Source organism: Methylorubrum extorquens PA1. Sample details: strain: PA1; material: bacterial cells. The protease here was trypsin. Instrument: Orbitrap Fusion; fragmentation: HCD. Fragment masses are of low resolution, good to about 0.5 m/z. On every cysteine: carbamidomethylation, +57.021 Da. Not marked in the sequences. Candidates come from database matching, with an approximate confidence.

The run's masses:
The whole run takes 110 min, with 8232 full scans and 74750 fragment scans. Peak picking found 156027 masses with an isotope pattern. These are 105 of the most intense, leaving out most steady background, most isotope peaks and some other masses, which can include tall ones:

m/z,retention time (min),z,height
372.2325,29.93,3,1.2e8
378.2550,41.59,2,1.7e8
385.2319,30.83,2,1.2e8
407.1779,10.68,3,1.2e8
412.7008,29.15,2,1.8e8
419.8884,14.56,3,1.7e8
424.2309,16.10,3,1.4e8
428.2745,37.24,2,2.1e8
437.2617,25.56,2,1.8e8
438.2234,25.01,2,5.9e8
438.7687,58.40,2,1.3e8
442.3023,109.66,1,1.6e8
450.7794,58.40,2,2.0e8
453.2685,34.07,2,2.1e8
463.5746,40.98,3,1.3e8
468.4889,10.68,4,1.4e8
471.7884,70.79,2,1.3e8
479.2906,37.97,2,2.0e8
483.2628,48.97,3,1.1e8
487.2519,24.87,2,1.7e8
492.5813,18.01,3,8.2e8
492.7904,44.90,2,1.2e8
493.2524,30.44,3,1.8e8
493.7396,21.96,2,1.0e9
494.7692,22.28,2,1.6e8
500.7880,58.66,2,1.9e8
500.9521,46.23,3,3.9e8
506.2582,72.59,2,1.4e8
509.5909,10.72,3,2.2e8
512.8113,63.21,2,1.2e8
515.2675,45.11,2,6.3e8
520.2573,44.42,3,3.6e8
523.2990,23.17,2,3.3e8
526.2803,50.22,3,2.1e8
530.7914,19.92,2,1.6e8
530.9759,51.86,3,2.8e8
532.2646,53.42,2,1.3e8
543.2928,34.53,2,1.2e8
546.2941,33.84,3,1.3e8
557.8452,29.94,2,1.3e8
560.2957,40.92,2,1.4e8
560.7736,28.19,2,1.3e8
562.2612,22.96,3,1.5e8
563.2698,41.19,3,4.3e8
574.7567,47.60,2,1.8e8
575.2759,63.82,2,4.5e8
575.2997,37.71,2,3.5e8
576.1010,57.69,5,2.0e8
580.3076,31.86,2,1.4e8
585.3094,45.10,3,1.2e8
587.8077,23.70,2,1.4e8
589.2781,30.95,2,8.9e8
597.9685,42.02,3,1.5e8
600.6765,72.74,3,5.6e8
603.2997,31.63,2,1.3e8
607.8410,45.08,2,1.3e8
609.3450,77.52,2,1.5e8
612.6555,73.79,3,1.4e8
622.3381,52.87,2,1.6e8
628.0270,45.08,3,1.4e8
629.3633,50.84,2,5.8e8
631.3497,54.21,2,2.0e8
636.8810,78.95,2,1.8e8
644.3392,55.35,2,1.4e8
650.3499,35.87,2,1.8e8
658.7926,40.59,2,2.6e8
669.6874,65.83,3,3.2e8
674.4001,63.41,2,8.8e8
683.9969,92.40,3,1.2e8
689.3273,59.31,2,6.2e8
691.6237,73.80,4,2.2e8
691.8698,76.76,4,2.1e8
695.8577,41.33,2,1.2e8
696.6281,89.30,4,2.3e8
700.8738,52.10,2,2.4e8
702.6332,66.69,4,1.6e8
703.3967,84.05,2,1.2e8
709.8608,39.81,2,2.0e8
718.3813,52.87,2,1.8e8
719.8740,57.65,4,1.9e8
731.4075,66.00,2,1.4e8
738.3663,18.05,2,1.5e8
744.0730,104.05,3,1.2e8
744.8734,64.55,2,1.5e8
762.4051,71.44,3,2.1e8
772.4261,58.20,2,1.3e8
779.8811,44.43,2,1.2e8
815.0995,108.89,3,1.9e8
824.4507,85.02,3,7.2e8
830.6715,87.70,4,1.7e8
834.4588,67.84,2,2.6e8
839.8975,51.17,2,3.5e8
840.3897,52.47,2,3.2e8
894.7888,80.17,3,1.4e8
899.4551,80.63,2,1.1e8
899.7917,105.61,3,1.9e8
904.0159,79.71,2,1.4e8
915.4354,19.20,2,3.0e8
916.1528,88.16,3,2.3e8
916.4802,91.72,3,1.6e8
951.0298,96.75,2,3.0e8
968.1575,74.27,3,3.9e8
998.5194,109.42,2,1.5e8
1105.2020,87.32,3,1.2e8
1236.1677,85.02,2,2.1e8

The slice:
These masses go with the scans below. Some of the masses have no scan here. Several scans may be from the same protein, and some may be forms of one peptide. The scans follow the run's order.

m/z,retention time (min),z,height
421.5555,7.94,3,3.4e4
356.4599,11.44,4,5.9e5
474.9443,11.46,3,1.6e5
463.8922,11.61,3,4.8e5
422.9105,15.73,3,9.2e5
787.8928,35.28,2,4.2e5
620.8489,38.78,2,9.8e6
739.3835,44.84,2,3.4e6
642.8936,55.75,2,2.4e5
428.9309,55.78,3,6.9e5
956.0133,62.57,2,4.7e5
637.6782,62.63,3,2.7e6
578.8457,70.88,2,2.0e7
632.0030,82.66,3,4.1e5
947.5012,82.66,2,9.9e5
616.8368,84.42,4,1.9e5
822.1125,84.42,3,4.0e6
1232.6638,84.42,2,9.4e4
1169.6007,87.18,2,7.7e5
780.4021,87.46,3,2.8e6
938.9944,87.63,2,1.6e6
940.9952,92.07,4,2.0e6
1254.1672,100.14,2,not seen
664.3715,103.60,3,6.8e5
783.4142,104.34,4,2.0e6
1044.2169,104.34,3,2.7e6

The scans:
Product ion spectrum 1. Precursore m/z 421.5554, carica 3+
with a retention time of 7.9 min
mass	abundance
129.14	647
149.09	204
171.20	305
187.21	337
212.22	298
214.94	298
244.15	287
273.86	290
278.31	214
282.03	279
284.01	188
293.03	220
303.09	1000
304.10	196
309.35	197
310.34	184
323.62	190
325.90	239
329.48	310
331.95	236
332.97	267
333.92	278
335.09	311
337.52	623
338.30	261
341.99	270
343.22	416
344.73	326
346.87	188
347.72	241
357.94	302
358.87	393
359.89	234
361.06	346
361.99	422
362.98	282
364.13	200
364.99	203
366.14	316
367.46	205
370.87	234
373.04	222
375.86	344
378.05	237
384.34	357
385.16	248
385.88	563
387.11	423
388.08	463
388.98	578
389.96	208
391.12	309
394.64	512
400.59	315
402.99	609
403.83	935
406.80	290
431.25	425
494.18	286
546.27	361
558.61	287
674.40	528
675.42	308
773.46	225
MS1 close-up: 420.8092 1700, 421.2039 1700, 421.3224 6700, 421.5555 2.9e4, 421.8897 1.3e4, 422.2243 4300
Interpreted peaks: y3 303.09; y4 431.25; y5 546.27; y5²⁺ 273.86; y6²⁺ 309.35; y7 674.40; y7²⁺ 337.52; y8 773.46; y10²⁺ 494.18; y11²⁺ 558.61; b3 391.12; b6²⁺ 323.62; b10³⁺ 344.73
Proposed peptide: M(+15.99)KDVVGADKAGR
ID confidence: 0.99
Protein: Transaldolase (tal, A0AAX3WE21, Methylorubrum extorquens)

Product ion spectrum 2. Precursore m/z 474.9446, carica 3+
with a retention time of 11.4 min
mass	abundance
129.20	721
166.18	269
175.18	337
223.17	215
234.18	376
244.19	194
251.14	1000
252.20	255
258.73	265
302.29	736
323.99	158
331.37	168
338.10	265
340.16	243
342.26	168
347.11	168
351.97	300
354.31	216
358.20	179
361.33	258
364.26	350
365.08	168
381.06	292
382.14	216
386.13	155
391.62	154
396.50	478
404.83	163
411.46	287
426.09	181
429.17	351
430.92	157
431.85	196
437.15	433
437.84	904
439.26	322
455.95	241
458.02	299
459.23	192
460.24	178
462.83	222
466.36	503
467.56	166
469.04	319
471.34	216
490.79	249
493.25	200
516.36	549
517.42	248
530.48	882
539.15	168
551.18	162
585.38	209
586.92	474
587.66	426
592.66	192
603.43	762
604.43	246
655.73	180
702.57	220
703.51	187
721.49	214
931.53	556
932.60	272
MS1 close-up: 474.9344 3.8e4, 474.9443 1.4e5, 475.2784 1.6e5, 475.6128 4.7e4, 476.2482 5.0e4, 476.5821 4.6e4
Interpreted peaks: y1 175.18; y5 516.36; y5²⁺ 258.73; y6 603.43; y6²⁺ 302.29; y7 702.57; y7²⁺ 351.97; y9²⁺ 437.84; y10 931.53; y10²⁺ 466.36; y11²⁺ 530.48; y12²⁺ 586.92; y13²⁺ 655.73; b2 251.14; b3 364.26; b7 721.49; b7²⁺ 361.33; y6-H2O 585.38; a2 223.17; prec-H2O³⁺ 469.04; y5 M+1 517.42; y6 M+1 604.43; y10 M+1 932.60
Proposed peptide: IHLKGGDVSGGVKR
ID confidence: 0.99
Protein: Transaldolase (tal, A0AAX3WE21, Methylorubrum extorquens)

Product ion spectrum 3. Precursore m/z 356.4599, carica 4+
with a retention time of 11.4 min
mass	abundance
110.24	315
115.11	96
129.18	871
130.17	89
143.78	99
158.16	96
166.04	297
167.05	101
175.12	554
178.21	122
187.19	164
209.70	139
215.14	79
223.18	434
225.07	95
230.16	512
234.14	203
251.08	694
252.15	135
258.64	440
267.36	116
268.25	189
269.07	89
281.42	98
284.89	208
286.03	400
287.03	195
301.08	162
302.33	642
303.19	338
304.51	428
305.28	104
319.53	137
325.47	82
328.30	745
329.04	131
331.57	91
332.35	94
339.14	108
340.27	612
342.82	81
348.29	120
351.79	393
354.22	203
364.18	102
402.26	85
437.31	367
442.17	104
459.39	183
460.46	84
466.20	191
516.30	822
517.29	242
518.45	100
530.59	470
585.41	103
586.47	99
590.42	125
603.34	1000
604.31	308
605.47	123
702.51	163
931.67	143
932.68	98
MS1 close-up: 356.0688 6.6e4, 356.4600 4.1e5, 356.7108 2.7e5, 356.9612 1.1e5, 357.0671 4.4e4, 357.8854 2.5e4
Same neutral mass as scan 2, in a different charge state and at about the same time. Shared peaks include scan 2's y5, y5²⁺, y6, y6²⁺, y7, y7²⁺, y10²⁺ and y11²⁺.
Interpreted peaks: y1 175.12; y2 303.19; y3 402.26; y4 459.39; y4²⁺ 230.16; y5 516.30; y5²⁺ 258.64; y6 603.34; y6²⁺ 302.33; y7 702.51; y7²⁺ 351.79; y10²⁺ 466.20; y11²⁺ 530.59; b2 251.08; b3 364.18; a2 223.18; imm H 110.24; y5 M+1 517.29; y6 M+1 604.31
Proposed peptide: IHLKGGDVSGGVKR
ID confidence: 0.99
Protein: Transaldolase (tal, A0AAX3WE21, Methylorubrum extorquens)

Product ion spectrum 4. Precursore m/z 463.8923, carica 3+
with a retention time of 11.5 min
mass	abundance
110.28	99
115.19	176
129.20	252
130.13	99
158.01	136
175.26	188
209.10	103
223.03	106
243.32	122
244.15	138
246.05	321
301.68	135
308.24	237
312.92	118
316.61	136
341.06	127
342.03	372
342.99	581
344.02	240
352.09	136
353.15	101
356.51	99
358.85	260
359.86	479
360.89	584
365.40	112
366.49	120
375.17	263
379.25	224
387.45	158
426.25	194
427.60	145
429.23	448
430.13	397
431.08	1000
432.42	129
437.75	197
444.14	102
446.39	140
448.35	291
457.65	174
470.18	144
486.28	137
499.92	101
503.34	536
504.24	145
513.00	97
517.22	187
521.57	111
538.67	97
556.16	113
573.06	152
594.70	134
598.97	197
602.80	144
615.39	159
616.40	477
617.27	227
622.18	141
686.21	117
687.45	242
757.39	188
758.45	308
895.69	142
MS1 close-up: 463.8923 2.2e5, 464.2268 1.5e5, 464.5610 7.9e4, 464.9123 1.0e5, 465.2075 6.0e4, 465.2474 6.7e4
Interpreted peaks: none
Proposed peptide: unassigned

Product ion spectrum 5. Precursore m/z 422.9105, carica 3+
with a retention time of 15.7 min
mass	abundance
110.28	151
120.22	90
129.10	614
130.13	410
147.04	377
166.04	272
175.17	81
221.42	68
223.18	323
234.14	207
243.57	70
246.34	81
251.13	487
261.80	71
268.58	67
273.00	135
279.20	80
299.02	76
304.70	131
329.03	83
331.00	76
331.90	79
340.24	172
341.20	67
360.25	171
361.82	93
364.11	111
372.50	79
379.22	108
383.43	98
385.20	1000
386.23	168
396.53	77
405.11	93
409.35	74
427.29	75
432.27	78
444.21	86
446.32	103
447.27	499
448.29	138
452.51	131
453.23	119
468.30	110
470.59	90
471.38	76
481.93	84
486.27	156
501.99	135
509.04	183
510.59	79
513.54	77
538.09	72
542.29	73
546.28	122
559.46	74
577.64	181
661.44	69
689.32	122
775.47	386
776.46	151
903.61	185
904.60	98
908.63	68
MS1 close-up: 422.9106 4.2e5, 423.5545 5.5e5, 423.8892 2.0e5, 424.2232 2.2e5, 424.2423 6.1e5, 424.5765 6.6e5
Against scan 3, this peptide measures about 156.10 Da lighter. Shared peaks include that scan's b2 and b3. Moved by the same mass: that scan's y2 to 147.04 (y1 here), y3 to 246.34 (y2 here), y5 to 360.25 (y4 here), y6 to 447.27 (y5 here), y7 to 546.28 (y6 here).
Interpreted peaks: y1 147.04; y2 246.34; y4 360.25; y5 447.27; y6 546.28; y7 661.44; y9 775.47; y10 903.61; y10²⁺ 452.51; y11²⁺ 509.04; y12²⁺ 577.64; y12³⁺ 385.20; b2 251.13; b3 364.11; y1-H2O 129.10; a2 223.18; imm H 110.28; y5 M+1 448.29; y9 M+1 776.46; y10 M+1 904.60
Proposed peptide: IHLKGGDVSGGVK
ID confidence: 0.99
Protein: Transaldolase (tal, A0AAX3WE21, Methylorubrum extorquens)

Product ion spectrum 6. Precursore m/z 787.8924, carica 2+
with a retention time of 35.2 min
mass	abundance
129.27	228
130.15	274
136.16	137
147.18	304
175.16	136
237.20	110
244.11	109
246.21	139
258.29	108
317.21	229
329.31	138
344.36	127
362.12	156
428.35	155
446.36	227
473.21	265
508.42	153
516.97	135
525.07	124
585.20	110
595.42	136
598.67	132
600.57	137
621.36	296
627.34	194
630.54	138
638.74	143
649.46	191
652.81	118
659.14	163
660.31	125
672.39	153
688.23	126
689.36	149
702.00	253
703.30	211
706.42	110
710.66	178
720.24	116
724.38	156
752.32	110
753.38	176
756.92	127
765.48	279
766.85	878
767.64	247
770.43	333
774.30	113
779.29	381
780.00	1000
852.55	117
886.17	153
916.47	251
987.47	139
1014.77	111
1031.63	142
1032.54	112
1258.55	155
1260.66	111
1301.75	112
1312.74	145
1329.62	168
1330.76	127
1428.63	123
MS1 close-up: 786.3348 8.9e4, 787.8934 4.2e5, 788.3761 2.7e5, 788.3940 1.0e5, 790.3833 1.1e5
Interpreted peaks: y1 147.18; y2 246.21; y4 446.36; y6 689.36; y8 916.47; y9 1031.63; b4 473.21; b11 1258.55; b12 1329.62; b13 1428.63; y3 or a3 317.21; prec-H2O²⁺ 779.29; y9 M+1 1032.54; b12 M+1 1330.76
Proposed peptide: (+43.01)-LTSQADARQDEAVK
ID confidence: 0.85
Alternatives: something else (0.15)
Protein: Transaldolase (tal, A0AAX3WE21, Methylorubrum extorquens)

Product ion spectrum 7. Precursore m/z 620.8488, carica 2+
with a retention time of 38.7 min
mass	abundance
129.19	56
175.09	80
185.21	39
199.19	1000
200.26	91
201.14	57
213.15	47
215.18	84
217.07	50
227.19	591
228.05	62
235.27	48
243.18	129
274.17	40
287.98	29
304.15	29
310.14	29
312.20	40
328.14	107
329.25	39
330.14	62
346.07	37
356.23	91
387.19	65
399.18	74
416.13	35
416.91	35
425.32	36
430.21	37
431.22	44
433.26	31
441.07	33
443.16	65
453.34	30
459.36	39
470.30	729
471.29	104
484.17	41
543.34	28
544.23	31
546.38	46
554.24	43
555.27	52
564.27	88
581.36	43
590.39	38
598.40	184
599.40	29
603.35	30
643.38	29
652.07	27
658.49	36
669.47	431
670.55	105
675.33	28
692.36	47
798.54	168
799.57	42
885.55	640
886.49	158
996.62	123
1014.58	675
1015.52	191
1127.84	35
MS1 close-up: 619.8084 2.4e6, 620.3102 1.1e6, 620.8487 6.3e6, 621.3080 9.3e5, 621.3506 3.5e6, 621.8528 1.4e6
Interpreted peaks: y1 175.09; y2 274.17; y4 470.30; y5 598.40; y6 669.47; y7 798.54; y8 885.55; y9 1014.58; y10²⁺ 564.27; b2 227.19; b3 356.23; b6 643.38; y4-NH3 453.34; y5-NH3 581.36; y9-H2O 996.62; b4-H2O 425.32; b5-H2O 554.24; a2 199.19; a3 328.14; y4 M+1 471.29; y5 M+1 599.40; y6 M+1 670.55; y7 M+1 799.57; y8 M+1 886.49; y9 M+1 1015.52
Proposed peptide: ILESEAQPVVR
ID confidence: 0.99
Protein: Transaldolase (tal, A0AAX3WE21, Methylorubrum extorquens)

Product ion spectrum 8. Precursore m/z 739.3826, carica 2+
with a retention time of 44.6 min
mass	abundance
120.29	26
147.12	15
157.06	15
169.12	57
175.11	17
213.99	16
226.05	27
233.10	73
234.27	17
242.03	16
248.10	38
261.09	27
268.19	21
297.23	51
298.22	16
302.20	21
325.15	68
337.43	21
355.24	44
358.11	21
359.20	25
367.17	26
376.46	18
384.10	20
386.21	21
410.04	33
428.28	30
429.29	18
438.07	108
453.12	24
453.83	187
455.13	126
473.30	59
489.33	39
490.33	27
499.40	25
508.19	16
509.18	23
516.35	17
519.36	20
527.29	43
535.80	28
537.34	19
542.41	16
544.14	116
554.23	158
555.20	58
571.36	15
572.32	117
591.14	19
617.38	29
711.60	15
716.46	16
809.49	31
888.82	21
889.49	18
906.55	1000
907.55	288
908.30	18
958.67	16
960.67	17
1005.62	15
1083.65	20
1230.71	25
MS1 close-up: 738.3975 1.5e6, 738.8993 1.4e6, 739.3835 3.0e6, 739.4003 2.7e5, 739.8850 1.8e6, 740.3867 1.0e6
Interpreted peaks: y1 175.11; y4 428.28; y8 809.49; y9 906.55; y9²⁺ 453.83; y13 1230.71; b2 248.10; b5 473.30; b6 572.32; b5-H2O 455.13; b6-H2O 554.23; a6 544.14; y9 M+1 907.55
Proposed peptide: SCGPAVPPAVNPGVR
ID confidence: 0.99
Protein: Transaldolase (tal, A0AAX3WE21, Methylorubrum extorquens)

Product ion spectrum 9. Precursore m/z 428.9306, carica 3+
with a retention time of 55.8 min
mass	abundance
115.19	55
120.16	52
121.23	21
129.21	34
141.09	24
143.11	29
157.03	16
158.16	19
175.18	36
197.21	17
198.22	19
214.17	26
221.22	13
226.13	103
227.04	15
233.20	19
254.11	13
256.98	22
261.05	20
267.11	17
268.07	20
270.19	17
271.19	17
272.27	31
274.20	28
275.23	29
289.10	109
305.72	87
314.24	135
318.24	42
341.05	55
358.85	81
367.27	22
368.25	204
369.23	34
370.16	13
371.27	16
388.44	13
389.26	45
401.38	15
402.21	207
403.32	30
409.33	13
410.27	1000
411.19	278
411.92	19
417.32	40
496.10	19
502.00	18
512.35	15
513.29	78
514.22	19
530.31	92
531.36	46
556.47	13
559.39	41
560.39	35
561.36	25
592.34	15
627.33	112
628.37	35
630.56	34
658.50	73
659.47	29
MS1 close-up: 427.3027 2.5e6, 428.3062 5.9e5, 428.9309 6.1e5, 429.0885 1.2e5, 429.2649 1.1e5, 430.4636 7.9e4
Interpreted peaks: y1 175.18; y3 289.10; y4 402.21; y5 530.31; y6 627.33; y6²⁺ 314.24; b3 389.26; b5 559.39; b6 658.50; imm F 120.16; y4 M+1 403.32; y6 M+1 628.37; b6 M+1 659.47
Proposed peptide: KIFLGVPQIGGR
ID confidence: 0.99
Protein: Transaldolase (tal, A0AAX3WE21, Methylorubrum extorquens)

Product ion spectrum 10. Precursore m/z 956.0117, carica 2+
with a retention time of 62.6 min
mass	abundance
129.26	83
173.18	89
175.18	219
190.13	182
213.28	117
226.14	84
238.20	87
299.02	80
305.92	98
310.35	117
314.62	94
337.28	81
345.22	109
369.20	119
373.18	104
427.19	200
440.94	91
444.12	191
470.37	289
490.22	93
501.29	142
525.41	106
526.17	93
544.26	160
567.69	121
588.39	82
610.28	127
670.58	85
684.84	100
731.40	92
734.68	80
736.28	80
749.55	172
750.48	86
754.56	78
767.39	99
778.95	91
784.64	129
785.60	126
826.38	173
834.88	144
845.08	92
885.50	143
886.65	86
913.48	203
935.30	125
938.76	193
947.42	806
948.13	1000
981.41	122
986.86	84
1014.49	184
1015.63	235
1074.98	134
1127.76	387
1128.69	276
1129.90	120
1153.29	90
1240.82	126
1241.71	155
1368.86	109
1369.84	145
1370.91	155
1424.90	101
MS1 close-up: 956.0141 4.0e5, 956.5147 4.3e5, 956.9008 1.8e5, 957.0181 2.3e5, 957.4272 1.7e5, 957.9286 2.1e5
Relative to scan 7, the neutral mass is about 670.33 Da heavier. Recurring here: scan 7's y1, y4, y8 and y9.
Interpreted peaks: y1 175.18; y4 470.37; y8 885.50; y9 1014.49; y10 1127.76; y11 1240.82; y12 1368.86; y13²⁺ 734.68; b4 444.12; b7 784.64; b2-H2O 226.14; b4-NH3 427.19; b5-H2O 525.41; b7-NH3 767.39; a3 345.22; b3 or y3 373.18; prec-H2O²⁺ 947.42; y8 M+1 886.65; y10 M+1 1128.69
Proposed peptide: QDEAVKILESEAQPVVR
ID confidence: 0.99
Protein: Transaldolase (tal, A0AAX3WE21, Methylorubrum extorquens)

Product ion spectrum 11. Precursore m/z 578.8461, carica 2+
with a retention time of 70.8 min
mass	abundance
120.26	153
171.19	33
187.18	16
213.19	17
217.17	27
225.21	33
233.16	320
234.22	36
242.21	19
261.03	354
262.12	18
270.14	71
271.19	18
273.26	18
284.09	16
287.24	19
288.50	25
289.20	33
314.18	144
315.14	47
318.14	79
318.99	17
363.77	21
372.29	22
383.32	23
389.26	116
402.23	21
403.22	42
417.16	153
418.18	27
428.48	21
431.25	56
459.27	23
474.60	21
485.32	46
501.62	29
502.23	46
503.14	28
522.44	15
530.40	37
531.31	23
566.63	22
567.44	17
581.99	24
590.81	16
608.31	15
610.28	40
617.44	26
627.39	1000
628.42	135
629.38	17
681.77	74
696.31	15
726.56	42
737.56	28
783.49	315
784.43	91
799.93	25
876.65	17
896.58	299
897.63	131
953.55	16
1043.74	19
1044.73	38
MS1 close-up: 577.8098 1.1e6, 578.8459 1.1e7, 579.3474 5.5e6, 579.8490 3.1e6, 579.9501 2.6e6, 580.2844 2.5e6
Against scan 9, the neutral mass is about 128.09 Da lighter. Shared peaks include scan 9's y3, y4, y6 and y6²⁺. Moved by the same mass: scan 9's b3 to 261.03 (b2 here), b5 to 431.25 (b4 here).
Interpreted peaks: y3 289.20; y4 402.23; y6 627.39; y6²⁺ 314.18; y7 726.56; y7²⁺ 363.77; y8 783.49; y9 896.58; b2 261.03; b4 431.25; b7-H2O 737.56; a2 233.16; a4 403.22; imm F 120.26; y6 M+1 628.42; y8 M+1 784.43; y9 M+1 897.63
Proposed peptide: IFLGVPQIGGR
ID confidence: 0.99
Protein: Transaldolase (tal, A0AAX3WE21, Methylorubrum extorquens)

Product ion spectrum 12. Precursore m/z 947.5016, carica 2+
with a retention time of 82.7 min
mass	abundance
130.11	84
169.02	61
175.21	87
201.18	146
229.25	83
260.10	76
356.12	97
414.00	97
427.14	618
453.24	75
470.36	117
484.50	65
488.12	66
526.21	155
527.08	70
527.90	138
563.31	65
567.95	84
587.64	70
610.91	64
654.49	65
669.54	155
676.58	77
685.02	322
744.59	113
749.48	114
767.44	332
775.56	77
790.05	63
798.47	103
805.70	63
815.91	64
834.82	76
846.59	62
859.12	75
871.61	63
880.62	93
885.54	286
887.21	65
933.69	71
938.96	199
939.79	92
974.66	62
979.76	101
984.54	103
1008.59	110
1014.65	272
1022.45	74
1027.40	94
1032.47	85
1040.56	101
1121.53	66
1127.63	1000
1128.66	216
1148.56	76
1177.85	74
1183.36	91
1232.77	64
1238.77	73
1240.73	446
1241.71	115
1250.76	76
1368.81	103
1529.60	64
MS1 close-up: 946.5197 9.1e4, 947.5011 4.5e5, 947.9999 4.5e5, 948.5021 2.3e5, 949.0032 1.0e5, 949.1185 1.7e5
Against scan 10, the neutral mass is about 17.02 Da lighter. Shared peaks include scan 10's y1, y4, y8, y9, y10, y11 and y12. Shifted by that mass: scan 10's b4 to 427.14, b7 to 767.44.
Interpreted peaks: y1 175.21; y4 470.36; y6 669.54; y7 798.47; y8 885.54; y9 1014.65; y10 1127.63; y11 1240.73; y12 1368.81; y12²⁺ 685.02; b3 356.12; b4 427.14; b5 526.21; b6 654.49; b7 767.44; b8 880.62; y4-NH3 453.24; b7-H2O 749.48; b5 M+1 527.08; y10 M+1 1128.66; y11 M+1 1241.71
Proposed peptide: (-17.03)-QDEAVKILESEAQPVVR
ID confidence: 0.99
Protein: Transaldolase (tal, A0AAX3WE21, Methylorubrum extorquens)

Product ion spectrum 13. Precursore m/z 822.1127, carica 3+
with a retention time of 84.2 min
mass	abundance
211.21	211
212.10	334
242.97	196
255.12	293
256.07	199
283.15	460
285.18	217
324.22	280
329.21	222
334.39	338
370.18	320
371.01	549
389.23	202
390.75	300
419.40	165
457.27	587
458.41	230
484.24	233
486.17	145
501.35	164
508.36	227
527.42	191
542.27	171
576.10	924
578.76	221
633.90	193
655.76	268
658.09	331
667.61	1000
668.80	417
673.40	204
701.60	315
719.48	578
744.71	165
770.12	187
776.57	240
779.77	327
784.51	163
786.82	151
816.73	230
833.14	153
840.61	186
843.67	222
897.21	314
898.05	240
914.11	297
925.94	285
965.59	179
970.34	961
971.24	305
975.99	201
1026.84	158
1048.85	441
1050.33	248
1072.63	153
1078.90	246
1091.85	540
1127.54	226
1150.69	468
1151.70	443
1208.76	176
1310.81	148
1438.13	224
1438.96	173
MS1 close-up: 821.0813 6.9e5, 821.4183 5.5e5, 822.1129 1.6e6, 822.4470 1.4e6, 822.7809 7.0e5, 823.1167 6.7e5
Interpreted peaks: y4 457.27; y6 667.61; y6²⁺ 334.39; y7²⁺ 390.75; y10²⁺ 527.42; y11 1150.69; y11²⁺ 576.10; y14²⁺ 719.48; y18²⁺ 970.34; y21²⁺ 1091.85; y22²⁺ 1127.54; b3 212.10; b4 283.15; b5 370.18; b8 673.40; b14²⁺ 658.09; y2-H2O 285.18; b7-H2O 508.36; b23-H2O²⁺ 1072.63; a4 255.12; y4 M+1 458.41; y6 M+1 668.80
Proposed peptide: GGPASGVFLQITADPSADLPIPGRK
ID confidence: 0.99
Protein: Transaldolase (tal, A0AAX3WE21, Methylorubrum extorquens)

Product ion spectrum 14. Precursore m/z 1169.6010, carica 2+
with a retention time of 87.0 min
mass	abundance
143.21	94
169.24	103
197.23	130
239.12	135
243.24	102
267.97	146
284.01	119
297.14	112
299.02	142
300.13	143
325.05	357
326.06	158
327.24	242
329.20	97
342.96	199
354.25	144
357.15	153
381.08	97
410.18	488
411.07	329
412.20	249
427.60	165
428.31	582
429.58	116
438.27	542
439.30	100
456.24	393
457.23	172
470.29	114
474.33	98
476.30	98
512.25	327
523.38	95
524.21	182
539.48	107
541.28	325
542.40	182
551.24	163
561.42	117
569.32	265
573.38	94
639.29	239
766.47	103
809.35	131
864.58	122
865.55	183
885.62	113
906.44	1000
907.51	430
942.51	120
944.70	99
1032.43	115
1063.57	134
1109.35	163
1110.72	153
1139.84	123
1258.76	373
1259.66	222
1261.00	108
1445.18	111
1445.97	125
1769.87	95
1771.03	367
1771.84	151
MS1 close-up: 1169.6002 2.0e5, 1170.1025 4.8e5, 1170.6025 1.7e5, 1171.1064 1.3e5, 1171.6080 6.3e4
Interpreted peaks: y4 476.30; y5 639.29; y7 809.35; y8 906.44; y12 1258.76; y17 1769.87; y17²⁺ 885.62; b5 456.24; b6 569.32; b4-H2O 325.05; b5-H2O 438.27; b6-H2O 551.24; a5 428.31; a6 541.28; b5-H2O M+1 439.30; y8 M+1 907.51; y12 M+1 1259.66
Proposed peptide: EGVGIIPVEGEPVGVPAVYGEDR
ID confidence: 0.90
Protein: Transaldolase (tal, A0AAX3WE21, Methylorubrum extorquens)

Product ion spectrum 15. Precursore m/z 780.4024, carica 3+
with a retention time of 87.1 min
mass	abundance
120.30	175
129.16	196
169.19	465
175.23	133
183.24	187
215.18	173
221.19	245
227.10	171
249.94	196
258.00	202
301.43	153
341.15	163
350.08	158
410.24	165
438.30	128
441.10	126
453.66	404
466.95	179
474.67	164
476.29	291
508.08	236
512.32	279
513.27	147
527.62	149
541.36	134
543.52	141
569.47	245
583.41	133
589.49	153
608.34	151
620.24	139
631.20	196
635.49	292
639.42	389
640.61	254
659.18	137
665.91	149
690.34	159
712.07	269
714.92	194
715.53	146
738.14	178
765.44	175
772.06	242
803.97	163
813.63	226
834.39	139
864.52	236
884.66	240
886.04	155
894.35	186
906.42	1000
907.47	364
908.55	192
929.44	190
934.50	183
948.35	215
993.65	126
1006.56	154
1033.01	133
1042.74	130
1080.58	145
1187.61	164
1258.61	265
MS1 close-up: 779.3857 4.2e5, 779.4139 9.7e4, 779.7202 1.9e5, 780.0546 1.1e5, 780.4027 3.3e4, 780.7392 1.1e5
Interpreted peaks: y1 175.23; y4 476.29; y5 639.42; y8 906.42; y8²⁺ 453.66; y12 1258.61; b6 569.47; b11 1080.58; b12²⁺ 589.49; b2-H2O 169.19; b5-H2O 438.30; b8 or b16²⁺ 765.44; y8 M+1 907.47
Proposed peptide: EGVGIIPVEGEPVGVPAVYGEDR selected as M+1
ID confidence: 0.90
Protein: Transaldolase (tal, A0AAX3WE21, Methylorubrum extorquens)

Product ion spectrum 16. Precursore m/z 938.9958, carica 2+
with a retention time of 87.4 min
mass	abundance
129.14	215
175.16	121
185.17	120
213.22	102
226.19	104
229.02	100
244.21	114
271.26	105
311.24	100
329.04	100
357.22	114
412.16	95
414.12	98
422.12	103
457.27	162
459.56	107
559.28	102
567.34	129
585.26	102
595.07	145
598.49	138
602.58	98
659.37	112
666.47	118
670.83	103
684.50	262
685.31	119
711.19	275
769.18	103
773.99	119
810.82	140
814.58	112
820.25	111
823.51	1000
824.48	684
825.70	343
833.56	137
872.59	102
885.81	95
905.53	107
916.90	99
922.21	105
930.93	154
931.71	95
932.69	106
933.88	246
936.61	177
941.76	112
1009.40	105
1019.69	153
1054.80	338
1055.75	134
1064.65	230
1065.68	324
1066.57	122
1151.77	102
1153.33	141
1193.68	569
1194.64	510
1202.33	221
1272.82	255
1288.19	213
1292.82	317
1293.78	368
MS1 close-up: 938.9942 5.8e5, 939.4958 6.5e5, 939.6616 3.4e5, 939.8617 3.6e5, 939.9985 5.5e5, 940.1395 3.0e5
Interpreted peaks: y1 175.16; y4 598.49; y6 823.51; y7 936.61; y8 1064.65; y9 1193.68; y10 1292.82; y11²⁺ 711.19; b4 457.27; b6 684.50; b9 1054.80; b10 1151.77; b5-H2O 567.34; b6-H2O 666.47; b6 M+1 685.31; y6 M+1 824.48; b9 M+1 1055.75; y9 M+1 1194.64
Proposed peptide: IDLDKVEQLPQEFFR
ID confidence: 0.99
Protein: Transaldolase (tal, A0AAX3WE21, Methylorubrum extorquens)

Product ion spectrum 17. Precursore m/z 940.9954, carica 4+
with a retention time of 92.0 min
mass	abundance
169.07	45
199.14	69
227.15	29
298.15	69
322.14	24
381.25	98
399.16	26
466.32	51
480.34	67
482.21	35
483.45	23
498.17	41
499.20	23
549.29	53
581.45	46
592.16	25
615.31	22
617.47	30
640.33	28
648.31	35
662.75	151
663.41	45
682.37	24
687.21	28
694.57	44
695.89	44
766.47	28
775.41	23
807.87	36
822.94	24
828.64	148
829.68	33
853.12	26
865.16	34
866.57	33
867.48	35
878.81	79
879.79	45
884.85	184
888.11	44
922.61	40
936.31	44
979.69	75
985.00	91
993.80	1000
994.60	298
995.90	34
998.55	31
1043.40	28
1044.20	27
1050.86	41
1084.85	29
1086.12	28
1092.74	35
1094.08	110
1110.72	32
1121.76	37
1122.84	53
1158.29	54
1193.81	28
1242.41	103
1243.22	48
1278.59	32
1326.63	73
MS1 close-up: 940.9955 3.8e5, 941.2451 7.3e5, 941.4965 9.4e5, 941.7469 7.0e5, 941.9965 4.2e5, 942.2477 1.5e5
Interpreted peaks: y4 482.21; y5 581.45; y6 694.57; y9 979.69; y10 1050.86; y11 1121.76; y19²⁺ 993.80; y19³⁺ 662.75; y21²⁺ 1094.08; y22²⁺ 1158.29; y23²⁺ 1193.81; y24²⁺ 1242.41; y24³⁺ 828.64; y26³⁺ 884.85; b2 227.15; b11 1110.72; b6-H2O 617.47; b11-H2O 1092.74
Proposed peptide: LLSYASSAFGLPAPAETVPDGSEEHLAATALLVHVAR
ID confidence: 0.99
Protein: Co-chaperone DjlA N-terminal domain-containing protein (TK0001_1906, A0A2N9AMD9, Methylorubrum extorquens)

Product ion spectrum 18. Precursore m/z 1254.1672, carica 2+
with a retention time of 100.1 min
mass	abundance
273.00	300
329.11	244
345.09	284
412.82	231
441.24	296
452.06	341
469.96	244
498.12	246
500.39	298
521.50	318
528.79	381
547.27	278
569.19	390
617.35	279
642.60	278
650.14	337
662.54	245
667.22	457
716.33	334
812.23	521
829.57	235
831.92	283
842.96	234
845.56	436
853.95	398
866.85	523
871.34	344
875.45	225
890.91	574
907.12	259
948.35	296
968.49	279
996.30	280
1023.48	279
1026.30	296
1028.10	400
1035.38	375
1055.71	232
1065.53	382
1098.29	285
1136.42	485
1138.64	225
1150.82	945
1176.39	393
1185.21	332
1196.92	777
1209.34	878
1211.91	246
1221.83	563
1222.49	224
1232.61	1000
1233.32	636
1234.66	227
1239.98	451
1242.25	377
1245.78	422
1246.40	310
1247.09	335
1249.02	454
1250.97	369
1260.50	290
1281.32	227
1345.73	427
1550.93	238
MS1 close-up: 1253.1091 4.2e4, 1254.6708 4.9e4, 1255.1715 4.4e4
Interpreted peaks: y6 667.22; y15 1550.93; b5 412.82; b6 469.96; b7 569.19; b8 716.33; y9-H2O 948.35; b6-H2O 452.06
Proposed peptide: (+43.01)-GGPASGVFLQITADPSADLPIPGRK
ID confidence: 0.35
Alternatives: something else (0.65)
Protein: Transaldolase (tal, A0AAX3WE21, Methylorubrum extorquens), if the peptide is right

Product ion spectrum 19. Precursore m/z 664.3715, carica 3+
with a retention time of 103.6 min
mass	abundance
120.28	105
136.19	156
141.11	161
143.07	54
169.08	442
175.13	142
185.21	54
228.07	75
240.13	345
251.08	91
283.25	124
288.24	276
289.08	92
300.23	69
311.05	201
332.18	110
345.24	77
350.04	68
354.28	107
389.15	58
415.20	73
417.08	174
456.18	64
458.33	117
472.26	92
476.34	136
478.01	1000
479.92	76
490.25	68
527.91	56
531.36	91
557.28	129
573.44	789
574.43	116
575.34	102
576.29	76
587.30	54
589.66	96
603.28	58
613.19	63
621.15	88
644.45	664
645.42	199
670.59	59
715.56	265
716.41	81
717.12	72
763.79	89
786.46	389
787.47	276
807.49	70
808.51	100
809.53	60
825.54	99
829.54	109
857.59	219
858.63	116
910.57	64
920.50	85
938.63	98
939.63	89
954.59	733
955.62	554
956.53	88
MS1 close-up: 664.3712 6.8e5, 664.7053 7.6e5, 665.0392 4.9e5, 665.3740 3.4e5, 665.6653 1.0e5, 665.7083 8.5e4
Interpreted peaks: y1 175.13; y2 288.24; y5 573.44; y6 644.45; y7 715.56; y8 786.46; y9 857.59; y10 954.59; y10²⁺ 478.01; b2 251.08; b8 825.54; b9 938.63; b3-H2O 332.18; b8-H2O 807.49; b9-H2O 920.50; a9 910.57; y5 M+1 574.43; y6 M+1 645.42; y7 M+1 716.41; y9 M+1 858.63; y10 M+1 955.62
Proposed peptide: YSVLSAFGLVPAAAAGVEIR
ID confidence: 0.99
Protein: Transaldolase (tal, A0AAX3WE21, Methylorubrum extorquens)

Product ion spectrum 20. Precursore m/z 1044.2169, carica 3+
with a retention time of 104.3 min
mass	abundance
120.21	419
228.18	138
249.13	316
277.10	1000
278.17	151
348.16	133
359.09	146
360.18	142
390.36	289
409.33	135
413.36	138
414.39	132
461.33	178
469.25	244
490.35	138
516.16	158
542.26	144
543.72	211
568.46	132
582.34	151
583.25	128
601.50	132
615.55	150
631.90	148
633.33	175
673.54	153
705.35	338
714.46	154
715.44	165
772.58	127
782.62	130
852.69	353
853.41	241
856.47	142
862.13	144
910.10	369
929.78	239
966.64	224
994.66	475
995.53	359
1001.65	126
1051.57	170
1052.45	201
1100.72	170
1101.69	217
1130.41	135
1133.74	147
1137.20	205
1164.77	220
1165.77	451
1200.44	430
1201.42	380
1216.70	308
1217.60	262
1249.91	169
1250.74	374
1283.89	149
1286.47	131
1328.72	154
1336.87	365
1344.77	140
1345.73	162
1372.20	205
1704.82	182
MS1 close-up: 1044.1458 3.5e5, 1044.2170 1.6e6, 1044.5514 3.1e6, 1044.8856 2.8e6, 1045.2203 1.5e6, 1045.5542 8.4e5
Interpreted peaks: y4 490.35; y6 705.35; y11 1216.70; y12 1344.77; y15²⁺ 852.69; y18²⁺ 994.66; y20²⁺ 1100.72; y22²⁺ 1164.77; y23²⁺ 1200.44; y24²⁺ 1249.91; b2 277.10; b3 390.36; b4 461.33; b6 633.33; y3-H2O 359.09; a2 249.13; b15²⁺ or b7-H2O 714.46; imm F 120.21; y11 M+1 1217.60
Proposed peptide: FEIATAVAGAVLGINPFDQPDVEASKIETK
ID confidence: 0.90
Protein: Transaldolase (tal, A0AAX3WE21, Methylorubrum extorquens)

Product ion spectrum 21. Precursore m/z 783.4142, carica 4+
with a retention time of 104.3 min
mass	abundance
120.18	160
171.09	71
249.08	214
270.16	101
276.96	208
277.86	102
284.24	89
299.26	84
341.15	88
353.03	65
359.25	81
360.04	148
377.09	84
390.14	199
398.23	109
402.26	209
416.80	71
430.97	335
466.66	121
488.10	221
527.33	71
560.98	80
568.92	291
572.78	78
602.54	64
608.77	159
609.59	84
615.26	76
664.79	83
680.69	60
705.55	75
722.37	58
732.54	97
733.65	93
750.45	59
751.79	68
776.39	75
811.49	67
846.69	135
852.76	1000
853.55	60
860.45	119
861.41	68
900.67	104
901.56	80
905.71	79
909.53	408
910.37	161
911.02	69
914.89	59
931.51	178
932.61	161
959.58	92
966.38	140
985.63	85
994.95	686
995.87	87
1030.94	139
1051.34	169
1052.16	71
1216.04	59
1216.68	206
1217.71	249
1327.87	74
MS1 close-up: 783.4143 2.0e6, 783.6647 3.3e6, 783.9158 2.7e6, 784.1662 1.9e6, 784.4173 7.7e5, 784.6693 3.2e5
Same neutral mass as scan 20, in a different charge state and at about the same time. Shared peaks include that scan's b2, b3, y11, y15²⁺ and y18²⁺.
Interpreted peaks: y3 377.09; y7 776.39; y8 905.71; y11 1216.68; y11²⁺ 608.77; y15²⁺ 852.76; y15³⁺ 568.92; y16²⁺ 909.53; y17²⁺ 966.38; y18²⁺ 994.95; y19²⁺ 1051.34; b2 276.96; b3 390.14; b7 732.54; b8²⁺ 402.26; b9 860.45; b9²⁺ 430.97; b10 931.51; y3-H2O 359.25; y16-H2O²⁺ 900.67; y18-H2O²⁺ 985.63; b6-H2O 615.26; a2 249.08; imm F 120.18; b9 M+1 861.41
Proposed peptide: FEIATAVAGAVLGINPFDQPDVEASKIETK
ID confidence: 0.99
Protein: Transaldolase (tal, A0AAX3WE21, Methylorubrum extorquens)

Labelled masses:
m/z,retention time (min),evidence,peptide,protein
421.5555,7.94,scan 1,M(+15.99)KDVVGADKAGR,tal
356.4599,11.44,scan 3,IHLKGGDVSGGVKR,tal
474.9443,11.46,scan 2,IHLKGGDVSGGVKR,tal
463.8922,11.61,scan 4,unknown,-
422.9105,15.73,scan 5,IHLKGGDVSGGVK,tal
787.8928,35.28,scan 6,(+43.01)-LTSQADARQDEAVK,tal
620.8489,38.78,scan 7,ILESEAQPVVR,tal
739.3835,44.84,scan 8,SCGPAVPPAVNPGVR,tal
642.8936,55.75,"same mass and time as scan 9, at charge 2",KIFLGVPQIGGR,tal
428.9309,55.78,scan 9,KIFLGVPQIGGR,tal
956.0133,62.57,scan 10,QDEAVKILESEAQPVVR,tal
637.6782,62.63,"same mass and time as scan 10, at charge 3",QDEAVKILESEAQPVVR,tal
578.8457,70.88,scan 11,IFLGVPQIGGR,tal
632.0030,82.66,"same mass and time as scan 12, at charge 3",(-17.03)-QDEAVKILESEAQPVVR,tal
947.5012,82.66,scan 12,(-17.03)-QDEAVKILESEAQPVVR,tal
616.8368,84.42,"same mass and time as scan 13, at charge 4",GGPASGVFLQITADPSADLPIPGRK,tal
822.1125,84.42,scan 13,GGPASGVFLQITADPSADLPIPGRK,tal
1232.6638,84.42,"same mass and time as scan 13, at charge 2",GGPASGVFLQITADPSADLPIPGRK,tal
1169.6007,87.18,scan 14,EGVGIIPVEGEPVGVPAVYGEDR,tal
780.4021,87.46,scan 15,EGVGIIPVEGEPVGVPAVYGEDR selected as M+1,tal
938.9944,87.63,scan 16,IDLDKVEQLPQEFFR,tal
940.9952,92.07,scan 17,LLSYASSAFGLPAPAETVPDGSEEHLAATALLVHVAR,Co-chaperone DjlA N-terminal domain-containing protein (A0A2N9AMD9)
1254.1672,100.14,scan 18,(+43.01)-GGPASGVFLQITADPSADLPIPGRK (only a guess),"tal, if the peptide is right"
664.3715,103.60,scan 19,YSVLSAFGLVPAAAAGVEIR,tal
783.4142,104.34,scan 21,FEIATAVAGAVLGINPFDQPDVEASKIETK,tal
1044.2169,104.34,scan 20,FEIATAVAGAVLGINPFDQPDVEASKIETK,tal

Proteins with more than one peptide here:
- Scans 1, 2, 3, 5, 6, 7, 8, 9, 10, 11, 12, 13, 14, 15, 16, 19, 20 and 21: 14 peptides of Transaldolase (tal, A0AAX3WE21, Methylorubrum extorquens). These scans cover residues 525-536, 559-590, 602-616, 659-681, 688-757, 865-889 and 917-930 of its 941 residues. Scan 18 may belong here too.